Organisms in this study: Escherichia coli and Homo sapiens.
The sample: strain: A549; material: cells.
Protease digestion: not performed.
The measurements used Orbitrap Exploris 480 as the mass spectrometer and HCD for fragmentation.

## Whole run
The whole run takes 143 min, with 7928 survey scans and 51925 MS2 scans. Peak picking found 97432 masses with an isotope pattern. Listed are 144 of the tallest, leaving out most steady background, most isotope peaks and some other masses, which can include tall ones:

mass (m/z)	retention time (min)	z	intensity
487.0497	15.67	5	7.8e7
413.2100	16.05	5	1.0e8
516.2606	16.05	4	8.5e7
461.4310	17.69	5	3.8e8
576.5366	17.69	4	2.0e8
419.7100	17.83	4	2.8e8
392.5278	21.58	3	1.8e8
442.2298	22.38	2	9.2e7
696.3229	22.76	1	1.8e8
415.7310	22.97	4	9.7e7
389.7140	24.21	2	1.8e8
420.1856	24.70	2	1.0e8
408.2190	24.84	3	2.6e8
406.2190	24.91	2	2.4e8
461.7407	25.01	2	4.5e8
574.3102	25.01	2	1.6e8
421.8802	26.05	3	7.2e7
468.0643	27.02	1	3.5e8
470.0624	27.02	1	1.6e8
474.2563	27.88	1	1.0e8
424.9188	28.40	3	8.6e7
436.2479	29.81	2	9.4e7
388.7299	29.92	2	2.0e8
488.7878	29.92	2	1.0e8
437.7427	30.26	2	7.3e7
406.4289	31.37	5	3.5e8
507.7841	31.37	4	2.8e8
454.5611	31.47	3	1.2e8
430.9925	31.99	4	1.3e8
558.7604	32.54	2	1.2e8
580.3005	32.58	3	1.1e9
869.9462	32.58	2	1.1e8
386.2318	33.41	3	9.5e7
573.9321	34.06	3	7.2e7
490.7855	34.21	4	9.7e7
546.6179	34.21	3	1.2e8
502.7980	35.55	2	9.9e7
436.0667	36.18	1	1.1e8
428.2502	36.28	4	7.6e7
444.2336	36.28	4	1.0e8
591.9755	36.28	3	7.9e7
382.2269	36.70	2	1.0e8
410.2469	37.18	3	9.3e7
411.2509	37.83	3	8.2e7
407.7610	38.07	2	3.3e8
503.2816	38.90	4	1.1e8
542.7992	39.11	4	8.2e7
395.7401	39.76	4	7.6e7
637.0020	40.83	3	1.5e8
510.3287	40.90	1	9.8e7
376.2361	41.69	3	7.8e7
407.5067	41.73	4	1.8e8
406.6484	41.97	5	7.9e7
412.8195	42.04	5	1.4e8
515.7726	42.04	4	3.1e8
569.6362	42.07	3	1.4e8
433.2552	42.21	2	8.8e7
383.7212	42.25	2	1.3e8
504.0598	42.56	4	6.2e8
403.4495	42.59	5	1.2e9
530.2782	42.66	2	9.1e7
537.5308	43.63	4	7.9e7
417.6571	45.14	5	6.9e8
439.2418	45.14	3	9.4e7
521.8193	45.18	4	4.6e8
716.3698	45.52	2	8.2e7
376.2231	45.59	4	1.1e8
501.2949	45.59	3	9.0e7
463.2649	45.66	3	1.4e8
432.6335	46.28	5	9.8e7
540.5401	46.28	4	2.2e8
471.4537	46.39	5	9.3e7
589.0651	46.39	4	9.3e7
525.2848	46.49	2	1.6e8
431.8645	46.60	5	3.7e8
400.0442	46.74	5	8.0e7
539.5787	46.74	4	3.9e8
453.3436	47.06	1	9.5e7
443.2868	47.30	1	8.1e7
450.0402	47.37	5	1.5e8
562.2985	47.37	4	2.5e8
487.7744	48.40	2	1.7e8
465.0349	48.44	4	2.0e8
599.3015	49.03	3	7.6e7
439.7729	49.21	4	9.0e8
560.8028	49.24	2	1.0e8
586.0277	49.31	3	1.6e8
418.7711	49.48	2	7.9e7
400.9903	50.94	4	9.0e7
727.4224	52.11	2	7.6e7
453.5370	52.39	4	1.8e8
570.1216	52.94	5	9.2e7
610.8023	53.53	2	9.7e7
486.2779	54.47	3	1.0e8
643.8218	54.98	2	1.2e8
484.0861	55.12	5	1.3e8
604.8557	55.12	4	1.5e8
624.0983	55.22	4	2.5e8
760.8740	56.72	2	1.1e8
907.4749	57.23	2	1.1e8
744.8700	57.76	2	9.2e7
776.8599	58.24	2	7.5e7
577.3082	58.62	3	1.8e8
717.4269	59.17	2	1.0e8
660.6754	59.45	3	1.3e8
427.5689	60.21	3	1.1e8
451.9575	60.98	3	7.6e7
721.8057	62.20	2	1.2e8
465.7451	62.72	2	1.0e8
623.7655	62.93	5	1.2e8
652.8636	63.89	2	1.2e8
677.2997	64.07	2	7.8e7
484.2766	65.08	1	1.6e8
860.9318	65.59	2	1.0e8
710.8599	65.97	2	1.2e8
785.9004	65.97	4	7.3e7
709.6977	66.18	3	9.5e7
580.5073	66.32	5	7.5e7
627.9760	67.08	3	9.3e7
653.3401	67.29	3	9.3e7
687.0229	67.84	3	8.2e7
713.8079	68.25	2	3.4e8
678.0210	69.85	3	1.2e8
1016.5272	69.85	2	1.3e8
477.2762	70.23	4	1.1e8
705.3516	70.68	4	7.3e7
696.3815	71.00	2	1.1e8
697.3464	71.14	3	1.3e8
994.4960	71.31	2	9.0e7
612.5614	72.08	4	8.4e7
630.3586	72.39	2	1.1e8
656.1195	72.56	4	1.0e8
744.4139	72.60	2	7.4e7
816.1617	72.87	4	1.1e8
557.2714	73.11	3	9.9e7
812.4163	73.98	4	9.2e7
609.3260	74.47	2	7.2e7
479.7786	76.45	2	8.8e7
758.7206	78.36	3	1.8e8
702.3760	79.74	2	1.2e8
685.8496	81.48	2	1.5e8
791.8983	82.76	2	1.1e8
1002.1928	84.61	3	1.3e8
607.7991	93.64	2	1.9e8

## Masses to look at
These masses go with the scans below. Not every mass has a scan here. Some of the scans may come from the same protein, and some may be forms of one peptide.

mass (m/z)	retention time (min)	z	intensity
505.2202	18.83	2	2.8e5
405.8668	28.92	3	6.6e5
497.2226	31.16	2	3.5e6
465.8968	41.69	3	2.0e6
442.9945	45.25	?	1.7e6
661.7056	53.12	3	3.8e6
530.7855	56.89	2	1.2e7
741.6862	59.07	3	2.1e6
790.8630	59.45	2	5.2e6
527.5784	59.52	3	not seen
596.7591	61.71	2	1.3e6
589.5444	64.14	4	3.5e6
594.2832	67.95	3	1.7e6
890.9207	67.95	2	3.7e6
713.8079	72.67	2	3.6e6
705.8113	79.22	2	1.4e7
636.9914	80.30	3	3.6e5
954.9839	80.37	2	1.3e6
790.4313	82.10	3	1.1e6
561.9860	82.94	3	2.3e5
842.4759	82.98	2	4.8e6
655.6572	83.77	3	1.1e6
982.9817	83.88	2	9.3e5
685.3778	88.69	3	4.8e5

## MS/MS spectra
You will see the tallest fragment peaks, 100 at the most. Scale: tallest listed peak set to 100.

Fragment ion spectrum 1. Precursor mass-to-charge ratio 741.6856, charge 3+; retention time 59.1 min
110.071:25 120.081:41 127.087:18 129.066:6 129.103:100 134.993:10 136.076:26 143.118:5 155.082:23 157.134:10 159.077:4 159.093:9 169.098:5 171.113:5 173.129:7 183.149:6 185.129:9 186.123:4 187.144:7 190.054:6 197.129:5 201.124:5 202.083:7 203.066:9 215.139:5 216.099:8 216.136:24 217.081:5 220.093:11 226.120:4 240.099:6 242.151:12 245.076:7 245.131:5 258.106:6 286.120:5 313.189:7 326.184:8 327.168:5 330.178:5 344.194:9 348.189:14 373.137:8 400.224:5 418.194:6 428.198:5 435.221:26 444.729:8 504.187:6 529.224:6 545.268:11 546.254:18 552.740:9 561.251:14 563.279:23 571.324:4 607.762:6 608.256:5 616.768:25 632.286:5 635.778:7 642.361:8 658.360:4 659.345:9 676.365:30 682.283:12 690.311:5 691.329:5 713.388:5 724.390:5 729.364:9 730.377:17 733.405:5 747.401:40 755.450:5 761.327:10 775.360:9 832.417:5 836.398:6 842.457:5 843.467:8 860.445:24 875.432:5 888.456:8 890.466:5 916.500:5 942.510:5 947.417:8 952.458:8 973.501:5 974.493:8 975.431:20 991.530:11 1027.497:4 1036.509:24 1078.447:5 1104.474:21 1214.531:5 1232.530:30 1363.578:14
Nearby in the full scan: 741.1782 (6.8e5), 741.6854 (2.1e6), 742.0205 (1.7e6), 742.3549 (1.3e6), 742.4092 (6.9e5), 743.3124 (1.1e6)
Matched peaks:
  127.087 a2
  155.082 b2
  157.134 int(LA-CO)
  185.129 int(LA)
  202.083 y2-H2O
  203.066 y2-NH3
  216.099 int(QS)
  216.136 int(SK)
  217.081 int(DE-CO)
  220.093 y2
  242.151 int(IQ)
  245.076 int(DE)
  245.131 int(ML)
  286.120 b3
  313.189 int(AIQ)
  326.184 int(QSK-H2O)
  330.178 y3-H2O
  344.194 int(QSK)
  348.189 y3
  373.137 int(DEQ)
  418.194 y4-NH3
  435.221 y4
  545.268 y5-H2O
  546.254 y5-NH3
  552.740 b10 2+
  563.279 y5
  607.762 b11-H2O 2+
  608.256 b11-NH3 2+
  616.768 b11 2+
  632.286 b6
  658.360 y6-H2O
  659.345 y6-NH3
  676.365 y6
  682.283 b12 2+
  730.377 y7-NH3
  747.401 y7
  761.327 b7
  843.467 y8-NH3
  860.445 y15 2+
  974.493 y9-NH3
  975.431 b9
  991.530 y9
  1104.474 b10
  1214.531 b11-H2O
  1232.530 b11
  1363.578 b12
Call: GPMSMKEVDEQMLAIQSKNS (confidence 0.99)

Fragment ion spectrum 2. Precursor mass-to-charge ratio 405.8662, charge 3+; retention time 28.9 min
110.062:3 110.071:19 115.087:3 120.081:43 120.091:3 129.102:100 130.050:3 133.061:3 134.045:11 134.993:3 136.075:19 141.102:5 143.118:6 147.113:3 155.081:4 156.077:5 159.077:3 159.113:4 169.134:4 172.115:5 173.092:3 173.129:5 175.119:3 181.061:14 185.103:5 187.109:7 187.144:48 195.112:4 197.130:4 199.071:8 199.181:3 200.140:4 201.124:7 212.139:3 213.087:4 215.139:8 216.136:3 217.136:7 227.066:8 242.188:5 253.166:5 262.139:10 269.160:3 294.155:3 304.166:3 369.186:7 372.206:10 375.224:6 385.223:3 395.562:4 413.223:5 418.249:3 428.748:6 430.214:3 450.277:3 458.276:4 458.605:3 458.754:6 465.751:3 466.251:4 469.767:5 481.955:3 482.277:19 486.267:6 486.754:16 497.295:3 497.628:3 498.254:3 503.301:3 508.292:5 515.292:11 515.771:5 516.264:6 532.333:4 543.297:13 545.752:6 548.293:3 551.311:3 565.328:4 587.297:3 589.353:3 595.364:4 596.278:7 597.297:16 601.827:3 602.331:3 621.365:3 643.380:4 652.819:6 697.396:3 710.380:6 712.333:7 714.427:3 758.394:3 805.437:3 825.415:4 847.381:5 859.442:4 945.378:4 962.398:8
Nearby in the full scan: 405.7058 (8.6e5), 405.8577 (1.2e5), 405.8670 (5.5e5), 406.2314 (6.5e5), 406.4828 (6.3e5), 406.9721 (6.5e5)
Matched peaks:
  134.045 y1
  227.066 b2-H2O
  262.139 y2
  294.155 y5 2+
  372.206 y6 2+
  375.224 y3
  428.748 y7 2+
  587.297 y5
Call: EDDIRPDIKD (confidence 0.90)

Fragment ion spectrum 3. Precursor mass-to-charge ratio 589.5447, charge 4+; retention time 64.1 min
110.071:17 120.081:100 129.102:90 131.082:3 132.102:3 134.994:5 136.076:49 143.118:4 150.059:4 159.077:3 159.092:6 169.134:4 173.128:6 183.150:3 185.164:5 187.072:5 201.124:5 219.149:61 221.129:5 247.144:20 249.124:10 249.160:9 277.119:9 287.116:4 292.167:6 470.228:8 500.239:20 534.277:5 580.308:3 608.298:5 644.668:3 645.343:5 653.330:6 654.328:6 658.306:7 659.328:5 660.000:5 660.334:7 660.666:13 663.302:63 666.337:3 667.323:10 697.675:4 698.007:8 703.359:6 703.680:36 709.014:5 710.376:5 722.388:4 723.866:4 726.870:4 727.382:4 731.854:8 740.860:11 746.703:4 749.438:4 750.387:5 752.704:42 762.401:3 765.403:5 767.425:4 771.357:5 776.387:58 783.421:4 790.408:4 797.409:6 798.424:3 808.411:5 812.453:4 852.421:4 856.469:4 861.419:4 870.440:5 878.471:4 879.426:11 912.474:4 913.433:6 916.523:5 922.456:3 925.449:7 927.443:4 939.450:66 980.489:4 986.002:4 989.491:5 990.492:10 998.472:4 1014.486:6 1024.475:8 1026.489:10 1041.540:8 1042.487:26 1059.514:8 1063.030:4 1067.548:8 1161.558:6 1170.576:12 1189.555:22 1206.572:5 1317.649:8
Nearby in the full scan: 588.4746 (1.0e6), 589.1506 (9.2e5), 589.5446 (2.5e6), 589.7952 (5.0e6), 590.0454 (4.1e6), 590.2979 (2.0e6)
Matched peaks:
  110.071 imm(H)
  120.081 imm(F)
  136.076 imm(Y)
  150.059 y1
  219.149 a2
  247.144 b2
  249.124 int(FE-CO)
  277.119 int(FE)
  287.116 y2
  292.167 int(YK)
  470.228 y7 2+
  500.239 y4
  534.277 y8 2+
  660.666 y15 3+
  663.302 y5
  666.337 y10 2+
  703.680 y16 3+
  752.704 y17 3+
  776.387 y6
  852.421 y13 2+
  939.450 y7
  990.492 y15 2+
  1067.548 y8
Call: VFEYIRSETYKYLYGRHM (confidence 0.99)

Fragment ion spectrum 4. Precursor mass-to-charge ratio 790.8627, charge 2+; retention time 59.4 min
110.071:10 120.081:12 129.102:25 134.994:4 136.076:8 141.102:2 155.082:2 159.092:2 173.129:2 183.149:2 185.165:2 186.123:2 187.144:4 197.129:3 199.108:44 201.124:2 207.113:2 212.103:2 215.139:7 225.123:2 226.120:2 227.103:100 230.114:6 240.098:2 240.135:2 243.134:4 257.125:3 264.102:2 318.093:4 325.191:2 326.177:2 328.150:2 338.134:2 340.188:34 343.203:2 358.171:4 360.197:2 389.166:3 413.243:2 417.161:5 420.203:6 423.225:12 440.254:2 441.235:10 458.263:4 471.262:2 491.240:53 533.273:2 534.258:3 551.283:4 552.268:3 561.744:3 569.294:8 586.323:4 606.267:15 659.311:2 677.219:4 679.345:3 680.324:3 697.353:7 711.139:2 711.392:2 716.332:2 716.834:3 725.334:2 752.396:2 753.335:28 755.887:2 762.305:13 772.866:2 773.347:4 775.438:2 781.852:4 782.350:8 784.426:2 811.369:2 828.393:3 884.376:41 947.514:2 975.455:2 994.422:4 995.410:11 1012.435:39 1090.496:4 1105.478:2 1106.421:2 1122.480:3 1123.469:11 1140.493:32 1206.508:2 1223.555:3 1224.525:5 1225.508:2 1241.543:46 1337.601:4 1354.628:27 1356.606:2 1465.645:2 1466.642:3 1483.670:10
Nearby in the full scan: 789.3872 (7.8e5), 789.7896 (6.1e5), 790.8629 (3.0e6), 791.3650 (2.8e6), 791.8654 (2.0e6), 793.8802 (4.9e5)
Matched peaks:
  120.081 imm(F)
  187.144 int(LT-CO)
  197.129 int(LT-H2O)
  199.108 a2
  212.103 int(TQ-H2O)
  215.139 int(LT)
  225.123 int(EL-H2O)
  227.103 b2
  230.114 int(TQ)
  243.134 int(EL)
  257.125 int(QQ)
  264.102 y2
  340.188 b3
  358.171 int(TQQ)
  413.243 a4
  420.203 y3
  423.225 b4-H2O
  441.235 b4
  491.240 y4
  551.283 b5-H2O
  552.268 b5-NH3
  561.744 y9-H2O 2+
  569.294 b5
  606.267 y5
  659.311 b11 2+
  679.345 b6-H2O
  680.324 b6-NH3
  697.353 b6
  716.332 b12 2+
  716.834 b12 2+ isotope
  753.335 y6
  781.852 parent-H2O 2+
  782.350 parent-NH3 2+
  811.369 b7-NH3
  828.393 b7
  884.376 y7
  975.455 b8
  994.422 y8-H2O
  995.410 y8-NH3
  1012.435 y8
  1090.496 b9
  1122.480 y9-H2O
  1123.469 y9-NH3
  1140.493 y9
  1224.525 y10-NH3
  1241.543 y10
  1337.601 y11-NH3
  1354.628 y11
  1465.645 y12-H2O
  1466.642 y12-NH3
  1483.670 y12
Call: PELTQQMFDARNM (confidence 0.99)

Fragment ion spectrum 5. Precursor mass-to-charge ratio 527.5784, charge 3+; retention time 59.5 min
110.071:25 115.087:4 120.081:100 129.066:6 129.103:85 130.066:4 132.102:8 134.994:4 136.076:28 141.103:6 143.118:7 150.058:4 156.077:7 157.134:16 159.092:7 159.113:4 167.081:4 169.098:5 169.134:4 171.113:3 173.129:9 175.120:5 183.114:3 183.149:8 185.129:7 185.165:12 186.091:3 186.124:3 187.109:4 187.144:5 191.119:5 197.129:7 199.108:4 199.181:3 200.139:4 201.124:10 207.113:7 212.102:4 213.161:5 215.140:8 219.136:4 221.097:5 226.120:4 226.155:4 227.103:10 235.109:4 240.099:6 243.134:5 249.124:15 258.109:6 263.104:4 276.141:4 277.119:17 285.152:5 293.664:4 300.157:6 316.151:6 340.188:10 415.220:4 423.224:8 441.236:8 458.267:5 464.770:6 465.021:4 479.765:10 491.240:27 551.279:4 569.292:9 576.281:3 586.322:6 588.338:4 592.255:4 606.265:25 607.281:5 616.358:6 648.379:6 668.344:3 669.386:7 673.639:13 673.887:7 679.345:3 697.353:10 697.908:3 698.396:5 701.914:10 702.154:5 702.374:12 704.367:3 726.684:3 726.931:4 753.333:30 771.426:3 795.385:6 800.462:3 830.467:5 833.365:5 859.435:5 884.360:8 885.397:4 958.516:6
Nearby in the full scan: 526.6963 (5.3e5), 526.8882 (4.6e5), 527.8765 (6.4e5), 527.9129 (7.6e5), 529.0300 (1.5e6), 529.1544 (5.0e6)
Same neutral mass as scan 4, at another charge and at about the same time. Shared peaks include scan 4's b2, b3, b4, b5, b6, y4, y5 and y6.
Matched peaks:
  120.081 imm(F)
  150.058 y1
  199.108 a2
  227.103 b2
  340.188 b3
  423.224 b4-H2O
  441.236 b4
  491.240 y4
  551.279 b5-H2O
  569.292 b5
  606.265 y5
  679.345 b6-H2O
  697.353 b6
  753.333 y6
Call: PELTQQMFDARNM (confidence 0.99)

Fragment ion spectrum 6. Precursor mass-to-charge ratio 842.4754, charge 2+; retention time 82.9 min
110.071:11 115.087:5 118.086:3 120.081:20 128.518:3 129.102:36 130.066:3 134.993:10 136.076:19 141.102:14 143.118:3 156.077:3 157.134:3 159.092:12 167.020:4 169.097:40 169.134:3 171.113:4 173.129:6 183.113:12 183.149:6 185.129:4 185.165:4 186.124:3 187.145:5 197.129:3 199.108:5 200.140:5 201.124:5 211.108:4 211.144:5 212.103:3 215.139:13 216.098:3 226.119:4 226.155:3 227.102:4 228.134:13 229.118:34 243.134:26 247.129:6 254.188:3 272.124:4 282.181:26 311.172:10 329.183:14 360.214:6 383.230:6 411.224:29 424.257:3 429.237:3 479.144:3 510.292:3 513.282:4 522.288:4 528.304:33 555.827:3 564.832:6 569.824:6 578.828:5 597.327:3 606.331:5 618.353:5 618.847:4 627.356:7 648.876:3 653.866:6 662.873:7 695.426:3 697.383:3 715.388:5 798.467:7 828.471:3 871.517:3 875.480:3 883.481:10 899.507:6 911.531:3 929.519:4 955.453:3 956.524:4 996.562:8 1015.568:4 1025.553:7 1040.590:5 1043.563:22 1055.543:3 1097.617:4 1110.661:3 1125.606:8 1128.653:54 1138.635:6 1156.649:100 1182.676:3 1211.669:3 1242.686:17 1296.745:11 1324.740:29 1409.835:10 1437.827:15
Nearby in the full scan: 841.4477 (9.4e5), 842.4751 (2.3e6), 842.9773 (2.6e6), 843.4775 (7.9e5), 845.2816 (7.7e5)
Matched peaks:
  118.086 y1
  120.081 imm(F)
  141.102 int(PA-CO)
  157.134 int(AL-CO)
  169.097 int(PA)
  173.129 int(SL-CO)
  183.113 int(SL-H2O)
  183.149 int(LP-CO)
  185.129 int(AL)
  187.145 int(TL-CO)
  197.129 int(TL-H2O)
  200.140 a2
  201.124 int(SL)
  211.108 b2-NH3
  211.144 int(LP)
  215.139 int(TL)
  216.098 int(NT)
  228.134 b2
  229.118 y2-H2O
  243.134 int(LE)
  247.129 y2
  282.181 int(LPA)
  311.172 b3-H2O
  329.183 b3
  360.214 y3
  411.224 int(PALE)
  424.257 b4-H2O
  510.292 y5-H2O
  513.282 b10-H2O 2+
  522.288 b10 2+
  528.304 y5
  569.824 b11-H2O 2+
  578.828 b11 2+
  618.353 b12-H2O 2+
  618.847 b12-NH3 2+
  627.356 b12 2+
  653.866 b13-H2O 2+
  662.873 b13 2+
  695.426 b6
  871.517 a8
  899.507 b8
  1015.568 a10
  1025.553 b10-H2O
  1043.563 b10
  1128.653 a11
  1138.635 b11-H2O
  1156.649 b11
  1242.686 y12
  1296.745 a13
  1324.740 b13
  1409.835 a14
  1437.827 b14
Call: LNTLPRGFGSLPALEV (confidence 0.99)

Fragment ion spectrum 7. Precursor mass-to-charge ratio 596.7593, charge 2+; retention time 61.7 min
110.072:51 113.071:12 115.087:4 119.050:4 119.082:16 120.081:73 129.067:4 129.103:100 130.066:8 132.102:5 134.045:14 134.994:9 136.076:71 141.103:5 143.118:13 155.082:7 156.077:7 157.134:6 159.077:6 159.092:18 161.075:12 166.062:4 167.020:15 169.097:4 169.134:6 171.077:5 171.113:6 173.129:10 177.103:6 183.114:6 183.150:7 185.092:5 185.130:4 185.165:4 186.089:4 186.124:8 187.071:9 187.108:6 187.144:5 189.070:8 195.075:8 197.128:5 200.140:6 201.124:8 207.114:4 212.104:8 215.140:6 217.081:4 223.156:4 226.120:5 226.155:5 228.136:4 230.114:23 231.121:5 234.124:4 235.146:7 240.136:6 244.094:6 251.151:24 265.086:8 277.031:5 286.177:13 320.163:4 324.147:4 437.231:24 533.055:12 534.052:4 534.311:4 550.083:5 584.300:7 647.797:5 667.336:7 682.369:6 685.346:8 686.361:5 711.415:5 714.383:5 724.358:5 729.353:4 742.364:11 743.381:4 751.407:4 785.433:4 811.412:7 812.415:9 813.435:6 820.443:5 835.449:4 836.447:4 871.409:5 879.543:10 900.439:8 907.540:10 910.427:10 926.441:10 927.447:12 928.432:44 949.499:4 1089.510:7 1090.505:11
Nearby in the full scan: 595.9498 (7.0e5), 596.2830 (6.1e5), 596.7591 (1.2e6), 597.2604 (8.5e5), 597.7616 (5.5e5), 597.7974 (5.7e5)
Matched peaks:
  110.072 imm(H)
  120.081 imm(F)
  134.045 y1
  159.092 imm(W)
  223.156 a2
  244.094 int(GEG)
  251.151 b2
  265.086 y2
  437.231 b3
  584.300 b4
  667.336 b5-H2O
  685.346 b5
  724.358 b6-H2O
  742.364 b6
  871.409 b7
  900.439 a8
  910.427 b8-H2O
  928.432 b8
Call: LHWFTGEGMD (confidence 0.99)

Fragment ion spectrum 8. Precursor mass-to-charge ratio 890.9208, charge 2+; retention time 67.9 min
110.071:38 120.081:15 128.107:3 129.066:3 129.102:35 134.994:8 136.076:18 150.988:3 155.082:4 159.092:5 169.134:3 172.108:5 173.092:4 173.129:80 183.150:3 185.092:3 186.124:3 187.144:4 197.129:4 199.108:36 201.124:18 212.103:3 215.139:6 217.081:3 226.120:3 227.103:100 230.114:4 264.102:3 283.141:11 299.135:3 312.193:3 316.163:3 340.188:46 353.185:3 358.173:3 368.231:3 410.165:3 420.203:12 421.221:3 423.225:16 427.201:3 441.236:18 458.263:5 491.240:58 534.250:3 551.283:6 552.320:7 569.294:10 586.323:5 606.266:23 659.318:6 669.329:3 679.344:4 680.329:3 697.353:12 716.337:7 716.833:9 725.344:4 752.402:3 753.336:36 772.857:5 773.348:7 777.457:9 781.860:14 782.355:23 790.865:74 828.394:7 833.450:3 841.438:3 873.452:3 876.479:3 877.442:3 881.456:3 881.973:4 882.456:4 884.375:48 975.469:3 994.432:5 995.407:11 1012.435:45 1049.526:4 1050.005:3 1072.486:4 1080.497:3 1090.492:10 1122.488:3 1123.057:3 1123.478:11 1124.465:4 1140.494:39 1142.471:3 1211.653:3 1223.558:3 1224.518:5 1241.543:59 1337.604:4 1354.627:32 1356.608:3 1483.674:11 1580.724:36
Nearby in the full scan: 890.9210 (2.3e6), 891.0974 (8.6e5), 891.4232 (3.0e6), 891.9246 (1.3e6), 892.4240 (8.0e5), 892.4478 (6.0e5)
Compared with scan 5, the neutral mass is about 200.11 Da heavier. Shared peaks include scan 5's y4, y5 and y6.
Matched peaks:
  120.081 imm(F)
  169.134 int(VP-CO)
  173.129 a2
  187.144 int(LT-CO)
  197.129 int(VP)
  199.108 int(PE-CO)
  201.124 b2
  212.103 int(TQ-H2O)
  215.139 int(LT)
  227.103 int(PE)
  230.114 int(TQ)
  264.102 y2
  340.188 int(PEL)
  358.173 int(TQQ)
  420.203 y3
  441.236 int(PELT)
  491.240 y4
  569.294 int(PELTQ)
  606.266 y5
  697.353 int(PELTQQ)
  753.336 y6
  781.860 y13-H2O 2+
  782.355 y13-NH3 2+
  790.865 y13 2+
  884.375 y7
  994.432 y8-H2O
  995.407 y8-NH3
  1012.435 y8
  1122.488 y9-H2O
  1123.478 y9-NH3
  1140.494 y9
  1224.518 y10-NH3
  1241.543 y10
  1337.604 y11-NH3
  1354.627 y11
  1483.674 y12
  1580.724 y13
Call: TVPELTQQMFDARNM (confidence 0.99)

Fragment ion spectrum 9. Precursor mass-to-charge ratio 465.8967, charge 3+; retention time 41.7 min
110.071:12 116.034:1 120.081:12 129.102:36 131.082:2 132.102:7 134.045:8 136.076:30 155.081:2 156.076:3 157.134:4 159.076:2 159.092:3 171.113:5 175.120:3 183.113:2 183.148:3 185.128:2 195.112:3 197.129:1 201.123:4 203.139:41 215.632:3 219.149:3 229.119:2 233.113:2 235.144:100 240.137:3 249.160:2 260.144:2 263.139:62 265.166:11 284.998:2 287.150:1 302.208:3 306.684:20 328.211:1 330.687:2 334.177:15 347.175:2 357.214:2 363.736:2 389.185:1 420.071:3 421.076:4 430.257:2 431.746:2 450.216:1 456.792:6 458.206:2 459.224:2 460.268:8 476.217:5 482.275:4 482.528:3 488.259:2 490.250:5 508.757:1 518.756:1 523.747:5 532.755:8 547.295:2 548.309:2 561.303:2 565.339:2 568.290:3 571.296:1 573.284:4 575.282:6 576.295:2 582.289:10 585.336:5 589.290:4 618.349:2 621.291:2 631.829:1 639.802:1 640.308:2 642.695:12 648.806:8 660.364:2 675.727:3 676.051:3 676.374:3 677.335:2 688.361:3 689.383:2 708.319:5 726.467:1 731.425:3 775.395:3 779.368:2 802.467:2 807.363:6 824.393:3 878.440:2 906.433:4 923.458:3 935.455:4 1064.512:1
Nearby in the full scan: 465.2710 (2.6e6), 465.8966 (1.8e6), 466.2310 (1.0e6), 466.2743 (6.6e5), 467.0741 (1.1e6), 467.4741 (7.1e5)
Matched peaks:
  116.034 y1-H2O
  120.081 imm(F)
  134.045 y1
  219.149 a2
  233.113 y2
  460.268 b4
  490.250 y4
  508.757 b9-H2O 2+
  573.284 b10-H2O 2+
  582.289 b10 2+
  621.291 y5
  631.829 b11 2+
  639.802 y11-H2O 2+
  640.308 y11-H2O 2+ isotope
  648.806 y11 2+
  660.364 a6
  688.361 b6
  708.319 y6
  775.395 b7
  878.440 a8
  906.433 b8
Call: VFRGPMSMKEVD (confidence 0.90)

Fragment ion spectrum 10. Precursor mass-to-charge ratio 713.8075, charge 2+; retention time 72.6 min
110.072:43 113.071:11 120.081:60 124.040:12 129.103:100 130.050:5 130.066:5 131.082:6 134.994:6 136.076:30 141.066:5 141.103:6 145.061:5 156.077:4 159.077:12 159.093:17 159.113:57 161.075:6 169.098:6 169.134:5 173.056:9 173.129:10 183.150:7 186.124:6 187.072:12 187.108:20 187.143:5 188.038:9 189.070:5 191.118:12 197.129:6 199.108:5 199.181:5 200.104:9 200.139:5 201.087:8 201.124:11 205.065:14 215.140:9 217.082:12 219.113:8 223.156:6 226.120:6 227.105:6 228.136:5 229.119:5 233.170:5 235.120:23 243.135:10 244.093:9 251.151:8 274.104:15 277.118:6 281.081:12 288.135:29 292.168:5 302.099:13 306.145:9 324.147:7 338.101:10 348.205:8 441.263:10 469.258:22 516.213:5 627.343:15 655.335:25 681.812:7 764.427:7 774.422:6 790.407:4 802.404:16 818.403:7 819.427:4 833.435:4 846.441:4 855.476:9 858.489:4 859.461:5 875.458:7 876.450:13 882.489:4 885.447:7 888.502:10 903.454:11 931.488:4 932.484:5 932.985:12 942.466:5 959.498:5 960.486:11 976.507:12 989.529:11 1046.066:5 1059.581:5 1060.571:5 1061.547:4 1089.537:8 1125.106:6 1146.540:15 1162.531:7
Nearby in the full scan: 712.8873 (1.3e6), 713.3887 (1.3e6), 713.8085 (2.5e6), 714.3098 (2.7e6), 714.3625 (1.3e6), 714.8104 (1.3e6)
Matched peaks:
  110.072 imm(H)
  120.081 imm(F)
  159.093 imm(W)
  191.118 a2
  217.082 y2-CH4SO
  219.113 b2
  244.093 int(GEG)
  274.104 y3-CH4SO
  281.081 y2
  288.135 int(FTG-H2O)
  306.145 int(FTG)
  338.101 y3
  441.263 a4
  469.258 b4
  627.343 a5
  655.335 b5
  681.812 parent-CH4SO 2+
  802.404 b6
  875.458 a7
  885.447 b7-H2O
  903.454 b7
  932.484 a8
  942.466 b8-H2O
  960.486 b8
  1089.537 b9
  1146.540 b10
Call: AFLHWFTGEGM(+15.99)D (confidence 0.99)

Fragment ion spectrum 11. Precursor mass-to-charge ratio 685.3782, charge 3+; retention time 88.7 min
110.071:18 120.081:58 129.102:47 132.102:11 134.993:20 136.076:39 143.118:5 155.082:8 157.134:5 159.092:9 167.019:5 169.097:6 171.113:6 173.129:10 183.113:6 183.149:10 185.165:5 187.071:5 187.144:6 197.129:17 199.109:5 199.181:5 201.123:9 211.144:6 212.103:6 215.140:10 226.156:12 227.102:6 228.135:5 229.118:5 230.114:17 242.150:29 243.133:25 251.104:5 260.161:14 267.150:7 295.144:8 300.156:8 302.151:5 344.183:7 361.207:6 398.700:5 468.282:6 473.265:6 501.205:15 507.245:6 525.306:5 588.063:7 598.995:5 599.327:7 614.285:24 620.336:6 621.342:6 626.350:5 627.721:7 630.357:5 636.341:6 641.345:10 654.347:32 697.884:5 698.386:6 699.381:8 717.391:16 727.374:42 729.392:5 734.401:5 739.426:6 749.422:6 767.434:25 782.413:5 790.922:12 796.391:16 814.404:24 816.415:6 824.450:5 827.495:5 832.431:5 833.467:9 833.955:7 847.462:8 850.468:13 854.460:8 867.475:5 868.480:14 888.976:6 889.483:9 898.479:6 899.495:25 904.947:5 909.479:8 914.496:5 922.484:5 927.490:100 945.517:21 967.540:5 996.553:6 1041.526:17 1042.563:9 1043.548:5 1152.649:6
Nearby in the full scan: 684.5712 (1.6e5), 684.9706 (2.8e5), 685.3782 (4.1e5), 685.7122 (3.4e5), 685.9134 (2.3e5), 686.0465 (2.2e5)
Matched peaks:
  132.102 y1
  242.150 y2-H2O
  243.133 y2-NH3
  251.104 b4 2+
  260.161 y2
  300.156 int(EIG)
  344.183 y3-NH3
  361.207 y3
  398.700 b7-H2O 2+
  468.282 int(LPKE)
  501.205 b4
  525.306 int(PKEIG)
  614.285 b5
  641.345 b11 2+
  654.347 int(PKEIGE)
  697.884 b12 2+
  698.386 b12 2+ isotope
  699.381 a6
  717.391 b13-H2O 2+
  727.374 b6
  782.413 b14-NH3 2+
  790.922 b14 2+
  796.391 b7-H2O
  814.404 b7
  847.462 b15 2+
  888.976 b16-H2O 2+
  889.483 b16-NH3 2+
  899.495 a8
  909.479 b8-H2O
  927.490 b8
  1152.649 b10
Call: RDNDLISLPKEIGELTQL (confidence 0.99)

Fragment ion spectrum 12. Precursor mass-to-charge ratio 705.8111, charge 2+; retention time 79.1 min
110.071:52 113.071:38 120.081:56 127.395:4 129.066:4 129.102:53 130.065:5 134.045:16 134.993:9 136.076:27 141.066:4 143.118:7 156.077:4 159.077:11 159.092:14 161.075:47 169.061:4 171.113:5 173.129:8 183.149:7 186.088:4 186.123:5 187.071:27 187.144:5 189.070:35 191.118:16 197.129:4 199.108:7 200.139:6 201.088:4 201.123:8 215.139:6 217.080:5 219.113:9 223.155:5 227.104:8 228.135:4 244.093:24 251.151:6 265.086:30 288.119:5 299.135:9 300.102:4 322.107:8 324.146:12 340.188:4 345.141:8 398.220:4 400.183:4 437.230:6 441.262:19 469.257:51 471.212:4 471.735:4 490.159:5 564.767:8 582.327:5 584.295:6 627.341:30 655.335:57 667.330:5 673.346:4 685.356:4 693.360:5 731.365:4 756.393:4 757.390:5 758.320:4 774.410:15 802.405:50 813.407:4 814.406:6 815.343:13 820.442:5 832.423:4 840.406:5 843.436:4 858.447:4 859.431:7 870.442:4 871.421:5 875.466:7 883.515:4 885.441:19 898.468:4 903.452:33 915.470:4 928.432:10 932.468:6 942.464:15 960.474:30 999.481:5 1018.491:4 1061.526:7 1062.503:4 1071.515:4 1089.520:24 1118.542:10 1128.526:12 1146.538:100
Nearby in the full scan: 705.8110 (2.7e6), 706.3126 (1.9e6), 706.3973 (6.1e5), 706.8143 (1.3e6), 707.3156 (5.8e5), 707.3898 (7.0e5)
Against scan 10, this peptide measures about 15.99 Da lighter. Recurring here: scan 10's b2, b4, b5, b6, b7, b8, b9 and b10. Moved by the same mass: that scan's y2 to 265.086, y3 to 322.107.
Matched peaks:
  110.071 imm(H)
  120.081 imm(F)
  134.045 y1
  141.066 int(TG-H2O)
  159.077 int(TG)
  159.092 imm(W)
  161.075 int(GM-CO)
  169.061 int(GE-H2O)
  187.071 int(GE)
  189.070 int(GM)
  191.118 a2
  219.113 b2
  223.155 int(LH-CO)
  244.093 int(GEG)
  251.151 int(LH)
  265.086 y2
  288.119 int(TGE)
  322.107 y3
  324.146 int(HW)
  345.141 int(TGEG)
  398.220 int(FLH)
  437.230 int(LHW)
  441.262 a4
  469.257 b4
  471.212 int(HWF)
  471.735 b8-H2O 2+
  490.159 y5-H2O
  564.767 b10-H2O 2+
  584.295 int(FLHW)
  627.341 a5
  655.335 b5
  774.410 a6
  802.405 b6
  885.441 b7-H2O
  903.452 b7
  942.464 b8-H2O
  960.474 b8
  1061.526 a9
  1071.515 b9-H2O
  1089.520 b9
  1118.542 a10
  1128.526 b10-H2O
  1146.538 b10
Call: AFLHWFTGEGMD (confidence 0.99)

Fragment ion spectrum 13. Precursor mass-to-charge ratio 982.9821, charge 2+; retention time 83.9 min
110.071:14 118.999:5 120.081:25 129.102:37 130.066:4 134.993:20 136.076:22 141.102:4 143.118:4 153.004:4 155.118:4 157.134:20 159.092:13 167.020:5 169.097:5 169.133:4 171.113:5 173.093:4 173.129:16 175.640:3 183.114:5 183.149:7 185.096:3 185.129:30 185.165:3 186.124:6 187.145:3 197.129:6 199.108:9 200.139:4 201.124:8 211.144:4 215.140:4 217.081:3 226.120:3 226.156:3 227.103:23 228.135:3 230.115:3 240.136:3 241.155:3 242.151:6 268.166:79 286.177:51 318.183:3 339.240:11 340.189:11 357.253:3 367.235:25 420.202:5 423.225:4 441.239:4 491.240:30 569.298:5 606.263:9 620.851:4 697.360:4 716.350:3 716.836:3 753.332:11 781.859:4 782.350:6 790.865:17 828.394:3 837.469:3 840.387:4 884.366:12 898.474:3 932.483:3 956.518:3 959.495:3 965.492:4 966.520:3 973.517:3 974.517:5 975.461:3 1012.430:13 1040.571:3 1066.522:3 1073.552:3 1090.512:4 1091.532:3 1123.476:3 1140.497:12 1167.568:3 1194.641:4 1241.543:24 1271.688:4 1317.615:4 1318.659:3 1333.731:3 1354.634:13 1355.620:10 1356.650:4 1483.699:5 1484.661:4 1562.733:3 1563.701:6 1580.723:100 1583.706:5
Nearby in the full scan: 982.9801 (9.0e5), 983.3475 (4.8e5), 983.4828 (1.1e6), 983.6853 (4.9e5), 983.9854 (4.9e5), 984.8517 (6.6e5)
Compared with scan 8, the neutral mass is about 184.12 Da heavier. The peaks in common include that scan's y6, y7, y8, y9, y10, y11, y13 and y13 2+.
Matched peaks:
  120.081 imm(F)
  157.134 a2
  169.133 int(VP-CO)
  173.129 int(TV-CO)
  183.114 int(TV-H2O)
  185.129 b2
  187.145 int(LT-CO)
  197.129 int(VP)
  199.108 int(PE-CO)
  201.124 int(TV)
  215.140 int(LT)
  227.103 int(PE)
  230.115 int(TQ)
  268.166 b3-H2O
  286.177 b3
  340.189 int(PEL)
  367.235 b4-H2O
  420.202 y3
  441.239 int(PELT)
  491.240 y4
  569.298 int(PELTQ)
  606.263 y5
  753.332 y6
  781.859 y13-H2O 2+
  782.350 y13-NH3 2+
  790.865 y13 2+
  840.387 y14 2+
  884.366 y7
  1012.430 y8
  1123.476 y9-NH3
  1140.497 y9
  1241.543 y10
  1354.634 y11
  1562.733 y13-H2O
  1563.701 y13-NH3
  1580.723 y13
Call: ALTVPELTQQMFDARNM (confidence 0.99)

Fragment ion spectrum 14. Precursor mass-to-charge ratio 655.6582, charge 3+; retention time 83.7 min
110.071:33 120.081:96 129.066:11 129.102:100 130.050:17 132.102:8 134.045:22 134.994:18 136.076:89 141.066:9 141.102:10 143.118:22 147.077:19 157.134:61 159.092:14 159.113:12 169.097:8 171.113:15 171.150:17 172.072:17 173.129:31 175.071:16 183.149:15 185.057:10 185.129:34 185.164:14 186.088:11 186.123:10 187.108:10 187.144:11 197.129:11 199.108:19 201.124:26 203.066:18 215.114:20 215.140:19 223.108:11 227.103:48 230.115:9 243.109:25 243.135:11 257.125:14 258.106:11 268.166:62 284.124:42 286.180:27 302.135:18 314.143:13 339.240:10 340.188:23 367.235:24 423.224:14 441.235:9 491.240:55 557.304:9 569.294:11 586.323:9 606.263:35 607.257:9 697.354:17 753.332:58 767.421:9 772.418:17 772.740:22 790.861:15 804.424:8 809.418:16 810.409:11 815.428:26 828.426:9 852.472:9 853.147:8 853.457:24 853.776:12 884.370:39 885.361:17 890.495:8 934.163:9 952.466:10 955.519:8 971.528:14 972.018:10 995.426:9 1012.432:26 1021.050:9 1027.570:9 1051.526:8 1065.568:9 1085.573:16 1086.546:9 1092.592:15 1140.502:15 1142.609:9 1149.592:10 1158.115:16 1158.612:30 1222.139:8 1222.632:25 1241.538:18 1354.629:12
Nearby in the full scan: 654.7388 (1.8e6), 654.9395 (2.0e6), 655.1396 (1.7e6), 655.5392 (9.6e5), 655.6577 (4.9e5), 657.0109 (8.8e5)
The same neutral mass as scan 13, in a different charge state and at about the same time. Shared peaks include scan 13's y5, y6, y7, y8, y9, y10, y11 and y13 2+.
Matched peaks:
  120.081 imm(F)
  157.134 a2
  185.129 b2
  268.166 b3-H2O
  286.180 b3
  340.188 int(PEL)
  367.235 b4-H2O
  441.235 int(PELT)
  491.240 y4
  569.294 int(PELTQ)
  606.263 y5
  697.354 int(PELTQQ)
  753.332 y6
  790.861 y13 2+
  884.370 y7
  1012.432 y8
  1140.502 y9
  1241.538 y10
  1354.629 y11
Call: ALTVPELTQQMFDARNM (confidence 0.99)

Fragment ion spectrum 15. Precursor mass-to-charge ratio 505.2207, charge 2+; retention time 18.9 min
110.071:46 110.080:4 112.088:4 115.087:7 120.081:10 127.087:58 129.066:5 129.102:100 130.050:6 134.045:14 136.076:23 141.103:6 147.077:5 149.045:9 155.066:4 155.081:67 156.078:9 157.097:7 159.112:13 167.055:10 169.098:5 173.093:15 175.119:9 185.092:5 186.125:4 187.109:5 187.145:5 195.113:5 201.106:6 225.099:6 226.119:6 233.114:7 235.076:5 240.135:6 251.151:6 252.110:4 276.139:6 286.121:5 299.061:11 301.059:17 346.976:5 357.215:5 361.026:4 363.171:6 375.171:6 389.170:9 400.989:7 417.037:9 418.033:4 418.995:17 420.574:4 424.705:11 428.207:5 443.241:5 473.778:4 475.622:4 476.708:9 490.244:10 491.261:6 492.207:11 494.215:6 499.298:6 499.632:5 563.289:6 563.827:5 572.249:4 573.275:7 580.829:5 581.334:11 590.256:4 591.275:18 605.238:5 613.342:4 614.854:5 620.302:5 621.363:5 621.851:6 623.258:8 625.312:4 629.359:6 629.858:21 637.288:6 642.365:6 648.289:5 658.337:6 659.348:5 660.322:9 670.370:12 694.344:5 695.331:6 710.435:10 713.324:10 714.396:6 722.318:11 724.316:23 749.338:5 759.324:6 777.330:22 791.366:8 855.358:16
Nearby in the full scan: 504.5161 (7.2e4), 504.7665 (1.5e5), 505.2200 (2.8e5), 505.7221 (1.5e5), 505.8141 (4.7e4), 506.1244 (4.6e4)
Relative to scan 9, this peptide measures about 386.24 Da lighter. Recurring here: that scan's y1, y2 and y4. Moved by the same mass, divided by the ion's charge: scan 9's b10 2+ to 389.170 (b7 2+ here).
Matched peaks:
  127.087 a2
  134.045 y1
  155.081 b2
  233.114 y2
  286.121 b3
  357.215 int(KEV)
  363.171 int(SM(+15.99)K)
  389.170 b7 2+
  476.708 y8 2+
  490.244 y4
  637.288 y5
  648.289 b6
  660.322 y6-CH4SO
  724.316 y6
  749.338 a7
  759.324 b7-H2O
  777.330 b7
  791.366 y7-CH4SO
  855.358 y7
Call: GPMSM(+15.99)KEVD (confidence 0.99)

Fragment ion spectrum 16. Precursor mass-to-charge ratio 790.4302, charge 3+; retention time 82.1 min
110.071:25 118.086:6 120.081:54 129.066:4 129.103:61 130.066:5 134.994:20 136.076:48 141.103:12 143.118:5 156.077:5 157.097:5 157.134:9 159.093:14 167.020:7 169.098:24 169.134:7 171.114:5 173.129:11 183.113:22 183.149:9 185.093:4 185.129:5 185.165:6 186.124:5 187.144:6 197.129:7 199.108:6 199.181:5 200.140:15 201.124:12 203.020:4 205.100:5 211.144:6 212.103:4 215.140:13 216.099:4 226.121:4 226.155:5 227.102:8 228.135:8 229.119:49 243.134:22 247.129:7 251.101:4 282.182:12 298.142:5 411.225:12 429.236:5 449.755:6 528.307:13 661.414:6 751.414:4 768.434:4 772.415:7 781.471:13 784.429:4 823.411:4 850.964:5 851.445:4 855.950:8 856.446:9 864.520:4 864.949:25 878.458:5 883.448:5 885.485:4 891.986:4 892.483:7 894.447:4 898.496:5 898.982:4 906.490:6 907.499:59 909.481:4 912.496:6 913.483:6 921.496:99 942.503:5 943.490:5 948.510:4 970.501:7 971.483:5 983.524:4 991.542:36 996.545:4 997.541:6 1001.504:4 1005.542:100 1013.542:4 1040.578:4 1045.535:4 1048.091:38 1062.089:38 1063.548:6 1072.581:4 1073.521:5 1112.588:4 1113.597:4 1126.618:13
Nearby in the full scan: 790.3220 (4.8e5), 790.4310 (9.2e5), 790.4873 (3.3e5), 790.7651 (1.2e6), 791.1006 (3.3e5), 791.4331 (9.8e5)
Compared with scan 6, this peptide measures about 685.33 Da heavier. Recurring here: scan 6's y1, y2 and y5. Shifted by that mass, divided by the ion's charge: that scan's b2 to 913.483 (b8 here), b10 2+ to 864.949 (b16 2+ here), b11 2+ to 921.496 (b17 2+ here), b13 2+ to 1005.542 (b19 2+ here).
Matched peaks:
  118.086 y1
  120.081 imm(F)
  200.140 a2
  228.135 b2
  229.119 y2-H2O
  247.129 y2
  282.182 int(LPA)
  411.225 int(PALE)
  528.307 y5
  784.429 parent-H2O 3+
  855.950 b16-H2O 2+
  856.446 b16-NH3 2+
  864.949 b16 2+
  912.496 b17-H2O 2+
  913.483 b8
  921.496 b17 2+
  996.545 b19-H2O 2+
  1005.542 b19 2+
  1062.089 b20 2+
  1126.618 b21 2+
Call: NLGMNRLNTLPRGFGSLPALEV (confidence 0.90)

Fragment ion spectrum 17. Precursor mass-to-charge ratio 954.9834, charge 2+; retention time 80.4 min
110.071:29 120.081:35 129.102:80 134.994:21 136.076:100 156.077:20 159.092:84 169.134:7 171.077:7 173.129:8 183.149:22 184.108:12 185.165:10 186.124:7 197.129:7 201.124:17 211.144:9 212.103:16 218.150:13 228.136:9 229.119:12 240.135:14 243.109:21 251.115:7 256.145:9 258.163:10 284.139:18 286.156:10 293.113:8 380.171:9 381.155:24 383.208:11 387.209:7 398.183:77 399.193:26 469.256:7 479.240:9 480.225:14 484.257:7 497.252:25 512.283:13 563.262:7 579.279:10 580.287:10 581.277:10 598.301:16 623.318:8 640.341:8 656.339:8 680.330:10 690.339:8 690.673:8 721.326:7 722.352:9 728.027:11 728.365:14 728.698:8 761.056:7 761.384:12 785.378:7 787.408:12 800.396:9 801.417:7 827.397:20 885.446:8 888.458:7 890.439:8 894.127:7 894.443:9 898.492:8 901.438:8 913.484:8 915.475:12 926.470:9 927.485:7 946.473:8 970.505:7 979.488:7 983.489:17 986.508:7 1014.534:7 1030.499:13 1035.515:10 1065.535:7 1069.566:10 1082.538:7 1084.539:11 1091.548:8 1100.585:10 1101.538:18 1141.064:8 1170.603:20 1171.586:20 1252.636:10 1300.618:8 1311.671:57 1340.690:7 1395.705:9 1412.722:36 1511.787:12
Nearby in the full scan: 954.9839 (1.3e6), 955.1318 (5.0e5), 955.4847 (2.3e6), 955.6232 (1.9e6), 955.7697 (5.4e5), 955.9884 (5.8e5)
Matched peaks:
  110.071 imm(H)
  120.081 imm(F)
  156.077 y1
  159.092 imm(W)
  173.129 int(VT-CO)
  183.149 int(PI-CO)
  184.108 a2
  201.124 int(VT)
  211.144 int(PI)
  212.103 b2
  243.109 y2
  256.145 int(PW-CO)
  284.139 int(PW)
  286.156 int(WV)
  380.171 b3-H2O
  381.155 b3-NH3
  383.208 int(PWV)
  398.183 b3
  469.256 a4
  479.240 b4-H2O
  480.225 b4-NH3
  484.257 int(PWVT)
  497.252 b4
  512.283 y5
  580.287 b5-H2O
  581.277 b5-NH3
  598.301 b5
  623.318 y6-NH3
  640.341 y6
  656.339 y12 2+
  787.408 y7
  915.475 y8
  946.473 parent-NH3 2+
  1030.499 y9
  1101.538 y10
  1311.671 y12
  1412.722 y13
  1511.787 y14
Call: NPWVTPIADQFQLGVSH (confidence 0.99)

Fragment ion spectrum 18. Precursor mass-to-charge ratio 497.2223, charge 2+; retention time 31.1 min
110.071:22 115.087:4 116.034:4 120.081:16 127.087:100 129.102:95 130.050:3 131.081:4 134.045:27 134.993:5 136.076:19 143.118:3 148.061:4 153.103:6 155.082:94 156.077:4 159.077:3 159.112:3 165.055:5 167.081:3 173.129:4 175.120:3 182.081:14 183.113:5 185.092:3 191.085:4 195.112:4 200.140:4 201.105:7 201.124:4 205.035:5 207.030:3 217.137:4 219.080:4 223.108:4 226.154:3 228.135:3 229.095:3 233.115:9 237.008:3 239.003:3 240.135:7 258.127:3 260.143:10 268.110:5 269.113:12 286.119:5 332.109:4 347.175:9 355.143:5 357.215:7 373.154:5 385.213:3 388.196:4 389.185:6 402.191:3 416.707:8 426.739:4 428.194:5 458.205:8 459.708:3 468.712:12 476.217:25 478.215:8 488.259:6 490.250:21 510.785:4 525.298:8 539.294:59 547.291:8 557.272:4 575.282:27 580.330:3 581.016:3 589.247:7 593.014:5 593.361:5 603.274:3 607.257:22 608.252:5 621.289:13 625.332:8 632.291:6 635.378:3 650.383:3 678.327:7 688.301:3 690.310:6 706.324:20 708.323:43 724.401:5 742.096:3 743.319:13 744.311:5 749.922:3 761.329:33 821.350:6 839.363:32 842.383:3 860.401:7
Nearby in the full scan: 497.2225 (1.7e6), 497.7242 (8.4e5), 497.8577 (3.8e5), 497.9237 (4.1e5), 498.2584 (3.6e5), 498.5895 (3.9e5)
Against scan 15, this peptide measures about 16.00 Da lighter. Shared peaks include scan 15's b2, b3, y1, y2 and y4. Moved by the same mass: scan 15's b6 to 632.291, b7 to 761.329, y5 to 621.289, y6 to 708.323, y7 to 839.363.
Matched peaks:
  116.034 y1-H2O
  127.087 a2
  134.045 y1
  155.082 b2
  191.085 int(MS-CO)
  219.080 int(MS)
  233.115 y2
  258.127 a3
  260.143 int(MK)
  268.110 b3-H2O
  286.119 b3
  347.175 int(SMK)
  355.143 b4-H2O
  357.215 int(KEV)
  373.154 b4
  389.185 int(MKE)
  459.708 y8-H2O 2+
  468.712 y8 2+
  476.217 int(SMKE)
  478.215 int(MSMK)
  490.250 y4
  621.289 y5
  632.291 b6
  690.310 y6-H2O
  708.323 y6
  743.319 b7-H2O
  744.311 b7-NH3
  761.329 b7
  821.350 y7-H2O
  839.363 y7
  842.383 b8-H2O
  860.401 b8
Call: GPMSMKEVD (confidence 0.99)

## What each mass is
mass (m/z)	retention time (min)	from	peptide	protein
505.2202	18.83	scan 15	GPMSM(+15.99)KEVD	TUBB6
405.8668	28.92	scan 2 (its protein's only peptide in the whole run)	EDDIRPDIKD	SCD (rests on one peptide)
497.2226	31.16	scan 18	GPMSMKEVD	TUBB6
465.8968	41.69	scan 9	VFRGPMSMKEVD	TUBB6
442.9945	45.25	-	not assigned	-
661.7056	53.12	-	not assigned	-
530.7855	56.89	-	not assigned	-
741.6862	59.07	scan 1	GPMSMKEVDEQMLAIQSKNS	TUBB6
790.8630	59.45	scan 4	PELTQQMFDARNM	TUBB6
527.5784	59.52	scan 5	PELTQQMFDARNM	TUBB6
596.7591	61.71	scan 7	LHWFTGEGMD	TUBB6
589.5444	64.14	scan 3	VFEYIRSETYKYLYGRHM	RSU1
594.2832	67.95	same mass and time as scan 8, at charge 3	TVPELTQQMFDARNM	TUBB6
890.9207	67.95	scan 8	TVPELTQQMFDARNM	TUBB6
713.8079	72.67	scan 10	AFLHWFTGEGM(+15.99)D	TUBB6
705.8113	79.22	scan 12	AFLHWFTGEGMD	TUBB6
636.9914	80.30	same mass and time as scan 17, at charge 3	NPWVTPIADQFQLGVSH	RSU1
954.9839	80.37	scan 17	NPWVTPIADQFQLGVSH	RSU1
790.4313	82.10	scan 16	NLGMNRLNTLPRGFGSLPALEV	RSU1
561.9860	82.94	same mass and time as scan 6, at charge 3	LNTLPRGFGSLPALEV	RSU1
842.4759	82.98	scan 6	LNTLPRGFGSLPALEV	RSU1
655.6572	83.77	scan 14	ALTVPELTQQMFDARNM	TUBB6
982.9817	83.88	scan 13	ALTVPELTQQMFDARNM	TUBB6
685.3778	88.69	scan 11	RDNDLISLPKEIGELTQL	RSU1

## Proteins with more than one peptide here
- Scans 1, 4, 5, 7, 8, 9, 10, 12, 13, 14, 15 and 18: 8 peptides of Tubulin beta-6 chain (TUBB6, Q9BUF5). These scans cover residues 283-299, 316-338 and 393-404 of its 446 residues.
- Scans 3, 6, 11, 16 and 17: 5 peptides of Ras suppressor protein 1 (RSU1, Q15404). These scans cover residues 92-113, 165-182 and 216-250 of its 277 residues.